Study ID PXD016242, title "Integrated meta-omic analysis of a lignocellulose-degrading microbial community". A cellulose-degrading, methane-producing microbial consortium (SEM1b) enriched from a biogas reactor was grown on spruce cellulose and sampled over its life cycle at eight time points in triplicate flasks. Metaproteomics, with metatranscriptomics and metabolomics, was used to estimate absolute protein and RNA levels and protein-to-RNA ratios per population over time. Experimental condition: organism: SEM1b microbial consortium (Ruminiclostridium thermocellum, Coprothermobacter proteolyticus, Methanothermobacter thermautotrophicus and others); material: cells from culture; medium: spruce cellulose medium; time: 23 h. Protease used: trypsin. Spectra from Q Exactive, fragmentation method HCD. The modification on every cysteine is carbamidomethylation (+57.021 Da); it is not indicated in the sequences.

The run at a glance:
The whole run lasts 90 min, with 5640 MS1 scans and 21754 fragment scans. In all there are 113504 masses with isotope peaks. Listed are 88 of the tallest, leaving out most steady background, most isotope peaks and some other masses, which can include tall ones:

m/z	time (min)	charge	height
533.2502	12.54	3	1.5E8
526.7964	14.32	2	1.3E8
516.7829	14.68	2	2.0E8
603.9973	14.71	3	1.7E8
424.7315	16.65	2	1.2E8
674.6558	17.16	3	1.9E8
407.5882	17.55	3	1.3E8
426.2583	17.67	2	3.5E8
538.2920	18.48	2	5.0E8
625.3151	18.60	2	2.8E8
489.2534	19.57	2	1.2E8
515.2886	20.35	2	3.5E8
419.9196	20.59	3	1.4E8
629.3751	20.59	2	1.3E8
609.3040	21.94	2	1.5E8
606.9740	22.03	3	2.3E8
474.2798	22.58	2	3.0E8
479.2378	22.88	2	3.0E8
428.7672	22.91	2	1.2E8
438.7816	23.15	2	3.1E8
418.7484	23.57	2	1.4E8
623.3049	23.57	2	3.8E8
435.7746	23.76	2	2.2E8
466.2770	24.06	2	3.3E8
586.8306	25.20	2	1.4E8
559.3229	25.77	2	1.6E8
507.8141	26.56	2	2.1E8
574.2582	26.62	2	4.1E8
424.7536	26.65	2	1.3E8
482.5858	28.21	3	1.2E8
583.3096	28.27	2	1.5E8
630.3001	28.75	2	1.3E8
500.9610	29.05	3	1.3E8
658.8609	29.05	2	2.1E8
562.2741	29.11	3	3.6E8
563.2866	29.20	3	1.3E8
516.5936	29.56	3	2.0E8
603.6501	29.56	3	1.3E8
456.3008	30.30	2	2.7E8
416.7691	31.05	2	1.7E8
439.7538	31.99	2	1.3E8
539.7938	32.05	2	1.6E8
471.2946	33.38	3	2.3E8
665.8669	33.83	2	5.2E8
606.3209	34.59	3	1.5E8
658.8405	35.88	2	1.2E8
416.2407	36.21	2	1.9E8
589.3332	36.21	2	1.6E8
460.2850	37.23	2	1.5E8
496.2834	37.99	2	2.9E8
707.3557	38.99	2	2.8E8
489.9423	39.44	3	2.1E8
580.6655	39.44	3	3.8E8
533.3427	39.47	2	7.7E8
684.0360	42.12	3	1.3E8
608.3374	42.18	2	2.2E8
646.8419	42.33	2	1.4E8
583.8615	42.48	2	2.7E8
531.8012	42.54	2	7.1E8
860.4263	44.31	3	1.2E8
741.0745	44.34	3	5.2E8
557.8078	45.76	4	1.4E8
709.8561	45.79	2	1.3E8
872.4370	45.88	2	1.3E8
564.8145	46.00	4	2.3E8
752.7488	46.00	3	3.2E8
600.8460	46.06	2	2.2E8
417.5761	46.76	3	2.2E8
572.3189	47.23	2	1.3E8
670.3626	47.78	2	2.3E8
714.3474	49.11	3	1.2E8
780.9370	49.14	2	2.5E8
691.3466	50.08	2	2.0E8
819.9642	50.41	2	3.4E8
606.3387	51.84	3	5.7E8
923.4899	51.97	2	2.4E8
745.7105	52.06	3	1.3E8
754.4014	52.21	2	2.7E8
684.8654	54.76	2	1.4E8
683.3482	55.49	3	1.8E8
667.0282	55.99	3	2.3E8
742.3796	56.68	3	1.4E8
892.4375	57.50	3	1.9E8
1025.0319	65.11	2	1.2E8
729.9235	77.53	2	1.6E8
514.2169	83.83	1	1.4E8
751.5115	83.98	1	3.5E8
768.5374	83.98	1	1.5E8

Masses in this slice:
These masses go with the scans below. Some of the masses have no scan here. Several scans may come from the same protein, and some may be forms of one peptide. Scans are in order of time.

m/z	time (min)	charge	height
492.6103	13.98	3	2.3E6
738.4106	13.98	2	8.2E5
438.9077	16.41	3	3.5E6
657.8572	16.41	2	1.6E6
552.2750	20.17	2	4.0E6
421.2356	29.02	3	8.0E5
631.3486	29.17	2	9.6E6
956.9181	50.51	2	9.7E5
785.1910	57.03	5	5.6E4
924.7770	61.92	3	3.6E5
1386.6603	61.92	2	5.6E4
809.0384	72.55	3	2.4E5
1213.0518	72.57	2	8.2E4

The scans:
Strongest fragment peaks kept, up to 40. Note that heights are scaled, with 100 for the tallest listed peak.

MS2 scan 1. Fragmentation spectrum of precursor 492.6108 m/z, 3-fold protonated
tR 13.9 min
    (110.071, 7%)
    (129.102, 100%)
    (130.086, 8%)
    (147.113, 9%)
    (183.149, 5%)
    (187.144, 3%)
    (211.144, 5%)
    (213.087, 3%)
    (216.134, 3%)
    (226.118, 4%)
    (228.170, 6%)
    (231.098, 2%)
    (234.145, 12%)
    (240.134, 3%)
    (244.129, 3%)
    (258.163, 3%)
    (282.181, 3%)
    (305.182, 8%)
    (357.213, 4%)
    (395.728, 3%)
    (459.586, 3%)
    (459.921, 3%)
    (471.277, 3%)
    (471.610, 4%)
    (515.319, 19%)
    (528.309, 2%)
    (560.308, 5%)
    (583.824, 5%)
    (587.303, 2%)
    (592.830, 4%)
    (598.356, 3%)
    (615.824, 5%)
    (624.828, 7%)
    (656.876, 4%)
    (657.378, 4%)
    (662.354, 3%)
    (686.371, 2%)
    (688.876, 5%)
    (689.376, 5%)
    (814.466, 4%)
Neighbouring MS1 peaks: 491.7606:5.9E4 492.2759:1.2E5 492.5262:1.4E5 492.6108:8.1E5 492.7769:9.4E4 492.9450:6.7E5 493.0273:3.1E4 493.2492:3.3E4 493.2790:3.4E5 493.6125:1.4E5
Rank 1: VKETLDKM(+15.99)PLASK, 99%
Source protein: Putrescine aminotransferase (Putrescine--2-oxoglutaricacid transaminase) (PATase) (PAT) (COPRO5265_0652, B5Y8A4, Coprothermobacter proteolyticus)
Ion assignments: y1-H2O+ (129.102), y1-NH3+ (130.086), y1+ (147.113), b2-NH3+ (211.144), y2-H2O+ (216.134), b2+ (228.170), y2+ (234.145), y5++ (258.163), int(PLA) (282.181), y3+ (305.182), b3+ (357.213), y7++ (395.728), y12+++ (459.586), y12+++ isotope (459.921), p-CH4SO+++ (471.277), p-CH4SO+++ isotope (471.610), y5+ (515.319), y10-CH4SO++ (528.309), y10++ (560.308), y11-CH4SO++ (592.830), y6-CH4SO+ (598.356), y11-H2O++ (615.824), y11++ (624.828), y12-CH4SO++ (656.876), y12-CH4SO++ isotope (657.378), y6+ (662.354), b6+ (686.371), y12++ (688.876), y12++ isotope (689.376), b7+ (814.466)

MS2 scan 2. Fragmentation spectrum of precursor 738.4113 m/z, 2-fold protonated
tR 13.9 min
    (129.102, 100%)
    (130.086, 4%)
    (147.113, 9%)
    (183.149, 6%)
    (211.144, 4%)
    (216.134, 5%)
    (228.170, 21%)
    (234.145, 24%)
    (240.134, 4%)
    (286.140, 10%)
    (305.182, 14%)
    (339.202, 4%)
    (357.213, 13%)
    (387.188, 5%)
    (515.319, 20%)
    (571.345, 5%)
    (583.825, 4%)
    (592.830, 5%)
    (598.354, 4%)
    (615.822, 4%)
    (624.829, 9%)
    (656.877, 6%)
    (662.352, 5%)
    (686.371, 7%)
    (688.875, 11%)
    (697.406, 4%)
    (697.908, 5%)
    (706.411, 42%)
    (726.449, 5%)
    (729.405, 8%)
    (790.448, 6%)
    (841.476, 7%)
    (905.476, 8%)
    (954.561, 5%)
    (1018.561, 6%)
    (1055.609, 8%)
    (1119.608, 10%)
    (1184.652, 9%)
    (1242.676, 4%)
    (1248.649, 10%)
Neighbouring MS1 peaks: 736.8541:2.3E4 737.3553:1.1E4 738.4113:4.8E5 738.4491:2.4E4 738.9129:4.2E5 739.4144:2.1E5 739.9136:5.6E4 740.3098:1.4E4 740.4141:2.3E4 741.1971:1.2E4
The same neutral mass as scan 1, at another charge and at about the same time. Recurring here: that scan's b6+, y1+, y2+, y3+, y5+, y6+, y11++ and y12++.
Rank 1: VKETLDKM(+15.99)PLASK, 99%
Source protein: Putrescine aminotransferase (Putrescine--2-oxoglutaricacid transaminase) (PATase) (PAT) (COPRO5265_0652, B5Y8A4, Coprothermobacter proteolyticus)
Ion assignments: y1-H2O+ (129.102), y1-NH3+ (130.086), y1+ (147.113), b2-NH3+ (211.144), y2-H2O+ (216.134), b2+ (228.170), y2+ (234.145), y3+ (305.182), b3-H2O+ (339.202), b3+ (357.213), y5+ (515.319), b5+ (571.345), y11-CH4SO++ (592.830), y6-CH4SO+ (598.354), y11-H2O++ (615.822), y11++ (624.829), y12-CH4SO++ (656.877), y6+ (662.352), b6+ (686.371), y12++ (688.875), p-CH4SO++ (706.411), y7-CH4SO+ (726.449), p-H2O++ (729.405), y7+ (790.448), y8-CH4SO+ (841.476), y8+ (905.476), y9-CH4SO+ (954.561), y9+ (1018.561), y10-CH4SO+ (1055.609), y10+ (1119.608), y11-CH4SO+ (1184.652), b11+ (1242.676), y11+ (1248.649)

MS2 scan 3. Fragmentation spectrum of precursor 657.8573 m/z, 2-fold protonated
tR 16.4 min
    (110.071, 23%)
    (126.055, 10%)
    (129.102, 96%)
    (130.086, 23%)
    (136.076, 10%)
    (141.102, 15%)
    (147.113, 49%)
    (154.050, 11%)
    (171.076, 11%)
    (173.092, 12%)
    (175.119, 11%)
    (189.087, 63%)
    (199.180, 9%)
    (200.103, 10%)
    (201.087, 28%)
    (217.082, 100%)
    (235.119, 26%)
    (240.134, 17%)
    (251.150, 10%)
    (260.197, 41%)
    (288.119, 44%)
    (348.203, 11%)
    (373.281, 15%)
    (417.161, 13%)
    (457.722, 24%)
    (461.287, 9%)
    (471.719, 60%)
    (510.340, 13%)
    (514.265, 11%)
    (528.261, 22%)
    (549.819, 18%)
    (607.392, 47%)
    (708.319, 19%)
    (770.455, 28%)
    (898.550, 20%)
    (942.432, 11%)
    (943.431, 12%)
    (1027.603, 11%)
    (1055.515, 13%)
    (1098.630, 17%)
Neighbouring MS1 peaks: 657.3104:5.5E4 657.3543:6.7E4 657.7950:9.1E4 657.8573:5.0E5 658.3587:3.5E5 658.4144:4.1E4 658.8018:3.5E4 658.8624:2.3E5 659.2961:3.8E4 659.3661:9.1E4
Rank 1: SEAEKYPHLIK, 99%
Source protein: Putrescine aminotransferase (Putrescine--2-oxoglutaricacid transaminase) (PATase) (PAT) (COPRO5265_0652, B5Y8A4, Coprothermobacter proteolyticus)
Ion assignments: immonium H (110.071), y1-H2O+ (129.102), y1-NH3+ (130.086), immonium Y (136.076), y1+ (147.113), int(EA-CO) (173.092), a2+ (189.087), int(EA) (201.087), b2+ (217.082), int(PH) (235.119), int(HL) (251.150), y2+ (260.197), b3+ (288.119), int(PHL) (348.203), y3+ (373.281), b4+ (417.161), int(PHLI) (461.287), b8++ (471.719), y4+ (510.340), b9++ (528.261), y9++ (549.819), y5+ (607.392), b6+ (708.319), y6+ (770.455), y7+ (898.550), b8+ (942.432), b8+ isotope (943.431), b9+ (1055.515), y9+ (1098.630)

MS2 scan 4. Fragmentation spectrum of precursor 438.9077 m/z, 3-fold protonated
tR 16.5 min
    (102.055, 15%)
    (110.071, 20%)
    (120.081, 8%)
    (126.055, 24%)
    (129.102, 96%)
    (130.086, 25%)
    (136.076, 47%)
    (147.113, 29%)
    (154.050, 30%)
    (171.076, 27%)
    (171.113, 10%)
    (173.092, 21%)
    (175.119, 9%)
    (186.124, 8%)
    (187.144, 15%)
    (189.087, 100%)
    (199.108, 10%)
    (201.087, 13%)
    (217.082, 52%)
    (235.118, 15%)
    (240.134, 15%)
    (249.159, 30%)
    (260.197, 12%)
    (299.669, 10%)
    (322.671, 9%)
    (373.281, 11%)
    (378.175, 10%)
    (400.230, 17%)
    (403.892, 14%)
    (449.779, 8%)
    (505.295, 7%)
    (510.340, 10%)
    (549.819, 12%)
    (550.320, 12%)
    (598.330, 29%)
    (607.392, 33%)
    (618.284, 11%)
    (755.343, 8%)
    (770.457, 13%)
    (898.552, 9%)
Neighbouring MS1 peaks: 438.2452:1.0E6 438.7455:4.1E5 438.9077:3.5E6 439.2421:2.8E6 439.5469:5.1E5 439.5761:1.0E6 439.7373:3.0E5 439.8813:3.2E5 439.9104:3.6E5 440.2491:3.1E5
Same neutral mass as scan 3, at another charge and at about the same time. The peaks in common include that scan's y1+, y2+, y3+, y4+, y5+, y6+, y7+ and y9++.
Rank 1: SEAEKYPHLIK, 99%
Source protein: Putrescine aminotransferase (Putrescine--2-oxoglutaricacid transaminase) (PATase) (PAT) (COPRO5265_0652, B5Y8A4, Coprothermobacter proteolyticus)
Ion assignments: immonium E (102.055), immonium H (110.071), y1-H2O+ (129.102), y1-NH3+ (130.086), immonium Y (136.076), y1+ (147.113), int(EA-CO) (173.092), y3++ (187.144), a2+ (189.087), int(EA) (201.087), b2+ (217.082), int(PH) (235.118), y2+ (260.197), y3+ (373.281), y7++ (449.779), y8-H2O++ (505.295), y4+ (510.340), y9++ (549.819), y9++ isotope (550.320), y5+ (607.392), y6+ (770.457), y7+ (898.552)

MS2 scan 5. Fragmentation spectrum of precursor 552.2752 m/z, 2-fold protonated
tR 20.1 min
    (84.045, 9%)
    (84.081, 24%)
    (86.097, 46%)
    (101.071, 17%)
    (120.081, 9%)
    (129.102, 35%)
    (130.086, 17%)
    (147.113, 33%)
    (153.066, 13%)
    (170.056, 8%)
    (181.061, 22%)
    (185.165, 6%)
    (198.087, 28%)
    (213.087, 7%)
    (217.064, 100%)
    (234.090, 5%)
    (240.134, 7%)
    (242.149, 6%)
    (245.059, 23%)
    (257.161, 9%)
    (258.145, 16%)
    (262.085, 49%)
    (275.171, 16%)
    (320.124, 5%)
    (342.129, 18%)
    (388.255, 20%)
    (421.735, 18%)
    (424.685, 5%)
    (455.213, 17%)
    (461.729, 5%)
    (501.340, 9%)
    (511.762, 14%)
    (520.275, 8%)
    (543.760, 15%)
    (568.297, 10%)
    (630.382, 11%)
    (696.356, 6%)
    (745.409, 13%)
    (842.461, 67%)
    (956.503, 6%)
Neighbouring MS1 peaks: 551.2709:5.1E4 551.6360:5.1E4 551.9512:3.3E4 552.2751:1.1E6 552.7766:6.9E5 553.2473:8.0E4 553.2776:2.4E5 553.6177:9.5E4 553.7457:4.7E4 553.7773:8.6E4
Rank 1: M(+15.99)NPDEILQK, 99%
Source protein: Putrescine aminotransferase (Putrescine--2-oxoglutaricacid transaminase) (PATase) (PAT) (COPRO5265_0652, B5Y8A4, Coprothermobacter proteolyticus)
Ion assignments: immonium E-H2O (84.045), immonium K-NH3 (84.081), immonium L/I (86.097), immonium Q (101.071), y1-H2O+ (129.102), y1-NH3+ (130.086), y1+ (147.113), b2-CH4SO+ (198.087), int(PD) (213.087), a2+ (234.090), int(LQ) (242.149), b2-NH3+ (245.059), y2-H2O+ (257.161), y2-NH3+ (258.145), b2+ (262.085), y2+ (275.171), int(PDE) (342.129), y3+ (388.255), y7++ (421.735), int(PDEI) (455.213), y4+ (501.340), p-CH4SO++ (520.275), p-NH3++ (543.760), int(PDEIL) (568.297), y5+ (630.382), int(PDEILQ) (696.356), y6+ (745.409), y7+ (842.461), y8+ (956.503)

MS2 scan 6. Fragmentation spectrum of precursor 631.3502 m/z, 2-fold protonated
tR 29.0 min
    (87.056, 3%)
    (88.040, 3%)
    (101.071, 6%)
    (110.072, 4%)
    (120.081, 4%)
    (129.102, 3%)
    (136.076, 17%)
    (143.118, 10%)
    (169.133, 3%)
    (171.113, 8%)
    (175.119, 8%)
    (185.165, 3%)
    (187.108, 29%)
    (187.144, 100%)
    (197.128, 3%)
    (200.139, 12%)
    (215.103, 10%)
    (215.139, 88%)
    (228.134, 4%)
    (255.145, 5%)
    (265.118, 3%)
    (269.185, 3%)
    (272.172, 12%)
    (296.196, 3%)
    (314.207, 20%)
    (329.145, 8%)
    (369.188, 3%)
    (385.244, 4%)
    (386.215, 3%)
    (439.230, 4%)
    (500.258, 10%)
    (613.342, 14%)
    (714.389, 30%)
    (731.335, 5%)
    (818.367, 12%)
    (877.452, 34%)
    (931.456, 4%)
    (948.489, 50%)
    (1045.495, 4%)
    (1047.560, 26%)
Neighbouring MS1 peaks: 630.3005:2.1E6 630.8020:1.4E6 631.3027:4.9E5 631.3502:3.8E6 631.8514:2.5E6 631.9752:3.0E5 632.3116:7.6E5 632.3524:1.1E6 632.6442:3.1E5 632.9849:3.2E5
Rank 1: TLVAYTLNNPR, 99%
Source protein: Putrescine aminotransferase (Putrescine--2-oxoglutaricacid transaminase) (PATase) (PAT) (COPRO5265_0652, B5Y8A4, Coprothermobacter proteolyticus)
Ion assignments: immonium N (87.056), immonium Y (136.076), int(VA-CO) (143.118), int(VA) (171.113), y1+ (175.119), a2+ (187.144), b2-H2O+ (197.128), int(LN-CO) (200.139), b2+ (215.139), int(LN) (228.134), y2-NH3+ (255.145), int(YT) (265.118), y2+ (272.172), b3-H2O+ (296.196), b3+ (314.207), y3-NH3+ (369.188), b4+ (385.244), y3+ (386.215), y7++ (439.230), y4+ (500.258), y5+ (613.342), y6+ (714.389), y7+ (877.452), y8-NH3+ (931.456), y8+ (948.489), y9+ (1047.560)
Likely also present: DVNLSYEYTR (2+, m/z 630.30): b2+ (215.103), b3+ (329.145), y5+ (731.335), y6+ (818.367), y8+ (1045.495)

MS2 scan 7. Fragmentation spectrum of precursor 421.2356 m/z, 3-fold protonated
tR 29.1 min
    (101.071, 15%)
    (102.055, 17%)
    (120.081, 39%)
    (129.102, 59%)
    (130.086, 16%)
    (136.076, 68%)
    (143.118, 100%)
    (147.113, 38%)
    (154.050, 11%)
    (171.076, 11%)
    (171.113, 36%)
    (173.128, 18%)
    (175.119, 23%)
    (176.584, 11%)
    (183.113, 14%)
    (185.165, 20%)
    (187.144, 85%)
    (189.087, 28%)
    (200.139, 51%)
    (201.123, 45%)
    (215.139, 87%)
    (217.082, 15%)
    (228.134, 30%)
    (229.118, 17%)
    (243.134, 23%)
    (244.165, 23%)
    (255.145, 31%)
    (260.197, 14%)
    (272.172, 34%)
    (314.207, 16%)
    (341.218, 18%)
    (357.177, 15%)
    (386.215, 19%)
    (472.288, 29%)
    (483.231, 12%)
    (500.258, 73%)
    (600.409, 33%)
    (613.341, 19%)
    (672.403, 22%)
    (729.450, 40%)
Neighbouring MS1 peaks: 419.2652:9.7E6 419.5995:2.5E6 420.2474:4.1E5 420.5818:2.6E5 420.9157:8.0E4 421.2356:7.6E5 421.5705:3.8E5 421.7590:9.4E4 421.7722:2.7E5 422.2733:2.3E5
The same neutral mass as scan 6, in a different charge state and at about the same time. Recurring here: that scan's b2+, b3+, y1+, y2+, y3+, y4+ and y5+.
Rank 1: TLVAYTLNNPR, 99%
Source protein: Putrescine aminotransferase (Putrescine--2-oxoglutaricacid transaminase) (PATase) (PAT) (COPRO5265_0652, B5Y8A4, Coprothermobacter proteolyticus)
Ion assignments: immonium Y (136.076), y1+ (175.119), a2+ (187.144), b2+ (215.139), y2-NH3+ (255.145), y2+ (272.172), b3+ (314.207), y3+ (386.215), y4-NH3+ (483.231), y4+ (500.258), y5+ (613.341)

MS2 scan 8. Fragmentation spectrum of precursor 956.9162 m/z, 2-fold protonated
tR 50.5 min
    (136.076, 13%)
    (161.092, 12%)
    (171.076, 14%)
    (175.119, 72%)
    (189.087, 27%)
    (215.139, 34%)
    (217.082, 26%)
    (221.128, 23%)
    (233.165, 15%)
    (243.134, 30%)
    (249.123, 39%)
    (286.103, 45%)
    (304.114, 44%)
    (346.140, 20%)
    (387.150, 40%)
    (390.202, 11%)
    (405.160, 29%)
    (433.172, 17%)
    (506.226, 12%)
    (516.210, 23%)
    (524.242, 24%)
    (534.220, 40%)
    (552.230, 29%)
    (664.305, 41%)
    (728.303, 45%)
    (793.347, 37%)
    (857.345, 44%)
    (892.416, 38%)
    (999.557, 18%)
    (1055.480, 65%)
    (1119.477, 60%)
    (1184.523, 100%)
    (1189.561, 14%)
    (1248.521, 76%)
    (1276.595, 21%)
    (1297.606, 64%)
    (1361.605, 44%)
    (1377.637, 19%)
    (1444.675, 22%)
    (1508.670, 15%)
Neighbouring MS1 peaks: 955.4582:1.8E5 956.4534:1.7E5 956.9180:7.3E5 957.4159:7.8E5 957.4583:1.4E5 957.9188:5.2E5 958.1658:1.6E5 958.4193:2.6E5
Rank 1: unassigned

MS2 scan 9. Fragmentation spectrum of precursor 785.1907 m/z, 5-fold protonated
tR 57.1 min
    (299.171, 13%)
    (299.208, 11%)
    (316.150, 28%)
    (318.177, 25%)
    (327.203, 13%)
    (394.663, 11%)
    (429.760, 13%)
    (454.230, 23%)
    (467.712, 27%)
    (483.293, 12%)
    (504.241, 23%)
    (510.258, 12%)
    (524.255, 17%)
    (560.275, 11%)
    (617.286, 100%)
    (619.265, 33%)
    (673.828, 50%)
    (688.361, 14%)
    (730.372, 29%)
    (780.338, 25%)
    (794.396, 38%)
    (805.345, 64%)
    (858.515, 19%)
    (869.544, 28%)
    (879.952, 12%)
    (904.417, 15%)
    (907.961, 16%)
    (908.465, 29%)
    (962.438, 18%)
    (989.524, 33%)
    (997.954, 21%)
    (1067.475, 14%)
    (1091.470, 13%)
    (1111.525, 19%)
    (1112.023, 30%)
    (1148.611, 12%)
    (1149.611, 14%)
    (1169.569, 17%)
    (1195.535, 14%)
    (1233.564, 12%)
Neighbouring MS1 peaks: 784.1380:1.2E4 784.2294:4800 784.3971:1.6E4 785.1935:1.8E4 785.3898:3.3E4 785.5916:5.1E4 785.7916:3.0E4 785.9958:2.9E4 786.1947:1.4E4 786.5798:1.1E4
Rank 1: YHDHINPGLADLLQLGGLAAVDDKAEGAYVWDADGNK, 99%
Source protein: Putrescine aminotransferase (Putrescine--2-oxoglutaricacid transaminase) (PATase) (PAT) (COPRO5265_0652, B5Y8A4, Coprothermobacter proteolyticus)
Ion assignments: int(QLG) (299.171), y3+ (318.177), y7-NH3++ (394.663), int(PGLAD) (454.230), b8++ (467.712), y5+ (504.241), b9++ (524.255), b11++ (617.286), y6+ (619.265), b12++ (673.828), b13++ (730.372), b6+ (780.338), b14++ (794.396), y7+ (805.345), y8+ (904.417), b17++ (907.961), b17++ isotope (908.465), y18++ (962.438), y19++ (997.954), y9+ (1067.475), y22++ (1111.525), y22++ isotope (1112.023), y11+ (1195.535), b11+ (1233.564)

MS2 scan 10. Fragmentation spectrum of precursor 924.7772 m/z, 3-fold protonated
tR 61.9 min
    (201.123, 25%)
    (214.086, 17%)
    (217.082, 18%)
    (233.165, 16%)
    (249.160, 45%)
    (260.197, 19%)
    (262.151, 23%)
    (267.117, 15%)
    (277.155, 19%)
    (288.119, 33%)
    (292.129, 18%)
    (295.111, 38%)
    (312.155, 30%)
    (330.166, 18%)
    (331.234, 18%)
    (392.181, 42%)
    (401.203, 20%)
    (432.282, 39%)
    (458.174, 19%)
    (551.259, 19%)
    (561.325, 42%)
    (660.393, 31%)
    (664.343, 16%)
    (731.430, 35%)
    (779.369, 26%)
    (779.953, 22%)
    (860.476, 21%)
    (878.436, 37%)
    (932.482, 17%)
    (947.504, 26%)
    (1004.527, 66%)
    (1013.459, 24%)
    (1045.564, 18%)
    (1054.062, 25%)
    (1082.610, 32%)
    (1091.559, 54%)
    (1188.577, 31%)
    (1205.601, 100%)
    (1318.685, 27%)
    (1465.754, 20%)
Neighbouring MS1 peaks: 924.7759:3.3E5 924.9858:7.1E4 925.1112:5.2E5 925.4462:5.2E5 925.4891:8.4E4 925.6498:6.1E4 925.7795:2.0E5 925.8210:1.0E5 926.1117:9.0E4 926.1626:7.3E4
Rank 1: LSEATGYQYFM(+15.99)FLNSGSEAVETALK, 99%
Source protein: Putrescine aminotransferase (Putrescine--2-oxoglutaricacid transaminase) (PATase) (PAT) (COPRO5265_0652, B5Y8A4, Coprothermobacter proteolyticus)
Ion assignments: b2+ (201.123), int(SE) (217.082), y2+ (260.197), int(FM(+15.99)-CO) (267.117), int(SEA) (288.119), int(YQ) (292.129), int(FM(+15.99)) (295.111), b3-H2O+ (312.155), b3+ (330.166), y3+ (331.234), b4+ (401.203), y4+ (432.282), int(YFM(+15.99)) (458.174), y5+ (561.325), y6+ (660.393), y7+ (731.430), y8+ (860.476), y9+ (947.504), y10+ (1004.527), b9+ (1013.459), y11+ (1091.559), y12-NH3+ (1188.577), y12+ (1205.601), y13+ (1318.685), y14+ (1465.754)

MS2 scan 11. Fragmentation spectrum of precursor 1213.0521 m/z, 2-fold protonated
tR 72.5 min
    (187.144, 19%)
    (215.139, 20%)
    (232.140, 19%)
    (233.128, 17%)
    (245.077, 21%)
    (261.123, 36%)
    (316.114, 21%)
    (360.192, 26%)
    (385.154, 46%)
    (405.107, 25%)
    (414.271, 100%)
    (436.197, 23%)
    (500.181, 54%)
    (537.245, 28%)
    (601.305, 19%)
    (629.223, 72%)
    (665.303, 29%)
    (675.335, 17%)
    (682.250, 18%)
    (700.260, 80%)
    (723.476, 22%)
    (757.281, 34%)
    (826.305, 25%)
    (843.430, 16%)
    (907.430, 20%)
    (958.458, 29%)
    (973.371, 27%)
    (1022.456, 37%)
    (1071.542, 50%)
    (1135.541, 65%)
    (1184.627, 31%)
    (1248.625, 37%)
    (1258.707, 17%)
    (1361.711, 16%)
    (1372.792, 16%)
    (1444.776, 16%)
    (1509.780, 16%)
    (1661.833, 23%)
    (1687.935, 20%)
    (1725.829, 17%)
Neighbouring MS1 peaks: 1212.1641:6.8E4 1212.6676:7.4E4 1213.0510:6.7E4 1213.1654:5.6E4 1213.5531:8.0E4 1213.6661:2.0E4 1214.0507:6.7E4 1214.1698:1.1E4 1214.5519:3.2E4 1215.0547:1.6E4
Rank 1: (-17.03)-QLCDEAGCFLILDEIQTGM(+15.99)GR, 99%
Source protein: Putrescine aminotransferase (Putrescine--2-oxoglutaricacid transaminase) (PATase) (PAT) (COPRO5265_0652, B5Y8A4, Coprothermobacter proteolyticus)
Ion assignments: y2+ (232.140), int(DE) (245.077), int(DEA) (316.114), b3+ (385.154), int(CDE) (405.107), y4+ (436.197), b4+ (500.181), y5+ (537.245), y6-CH4SO+ (601.305), b5+ (629.223), y6+ (665.303), b6-H2O+ (682.250), b6+ (700.260), b7+ (757.281), y8-CH4SO+ (843.430), y8+ (907.430), y9-CH4SO+ (958.458), y9+ (1022.456), y10-CH4SO+ (1071.542), y10+ (1135.541), y11-CH4SO+ (1184.627), y11+ (1248.625), y12+ (1361.711), y13-CH4SO+ (1444.776), y15-CH4SO+ (1661.833), y15+ (1725.829)

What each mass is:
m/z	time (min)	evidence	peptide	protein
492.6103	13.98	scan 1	VKETLDKM(+15.99)PLASK	Putrescine aminotransferase (Putrescine--2-oxoglutaricacid transaminase) (PATase) (PAT) (B5Y8A4)
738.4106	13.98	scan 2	VKETLDKM(+15.99)PLASK	Putrescine aminotransferase (Putrescine--2-oxoglutaricacid transaminase) (PATase) (PAT) (B5Y8A4)
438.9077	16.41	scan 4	SEAEKYPHLIK	Putrescine aminotransferase (Putrescine--2-oxoglutaricacid transaminase) (PATase) (PAT) (B5Y8A4)
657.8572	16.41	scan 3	SEAEKYPHLIK	Putrescine aminotransferase (Putrescine--2-oxoglutaricacid transaminase) (PATase) (PAT) (B5Y8A4)
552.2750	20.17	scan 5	M(+15.99)NPDEILQK	Putrescine aminotransferase (Putrescine--2-oxoglutaricacid transaminase) (PATase) (PAT) (B5Y8A4)
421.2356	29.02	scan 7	TLVAYTLNNPR	Putrescine aminotransferase (Putrescine--2-oxoglutaricacid transaminase) (PATase) (PAT) (B5Y8A4)
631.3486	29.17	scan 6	TLVAYTLNNPR	Putrescine aminotransferase (Putrescine--2-oxoglutaricacid transaminase) (PATase) (PAT) (B5Y8A4)
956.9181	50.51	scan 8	unlabelled	-
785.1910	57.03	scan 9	YHDHINPGLADLLQLGGLAAVDDKAEGAYVWDADGNK	Putrescine aminotransferase (Putrescine--2-oxoglutaricacid transaminase) (PATase) (PAT) (B5Y8A4)
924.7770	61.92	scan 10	LSEATGYQYFM(+15.99)FLNSGSEAVETALK	Putrescine aminotransferase (Putrescine--2-oxoglutaricacid transaminase) (PATase) (PAT) (B5Y8A4)
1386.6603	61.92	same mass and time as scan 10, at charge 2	LSEATGYQYFM(+15.99)FLNSGSEAVETALK	Putrescine aminotransferase (Putrescine--2-oxoglutaricacid transaminase) (PATase) (PAT) (B5Y8A4)
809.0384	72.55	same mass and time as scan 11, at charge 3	(-17.03)-QLCDEAGCFLILDEIQTGM(+15.99)GR	Putrescine aminotransferase (Putrescine--2-oxoglutaricacid transaminase) (PATase) (PAT) (B5Y8A4)
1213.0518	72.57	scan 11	(-17.03)-QLCDEAGCFLILDEIQTGM(+15.99)GR	Putrescine aminotransferase (Putrescine--2-oxoglutaricacid transaminase) (PATase) (PAT) (B5Y8A4)

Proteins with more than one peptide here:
- Scans 1, 2, 3, 4, 5, 6, 7, 9, 10 and 11: 7 peptides of Putrescine aminotransferase (Putrescine--2-oxoglutaricacid transaminase) (PATase) (PAT) (COPRO5265_0652, B5Y8A4, Coprothermobacter proteolyticus). These scans cover residues 1-46, 70-82, 96-120, 211-231, 324-334 and 365-375 of its 413 residues.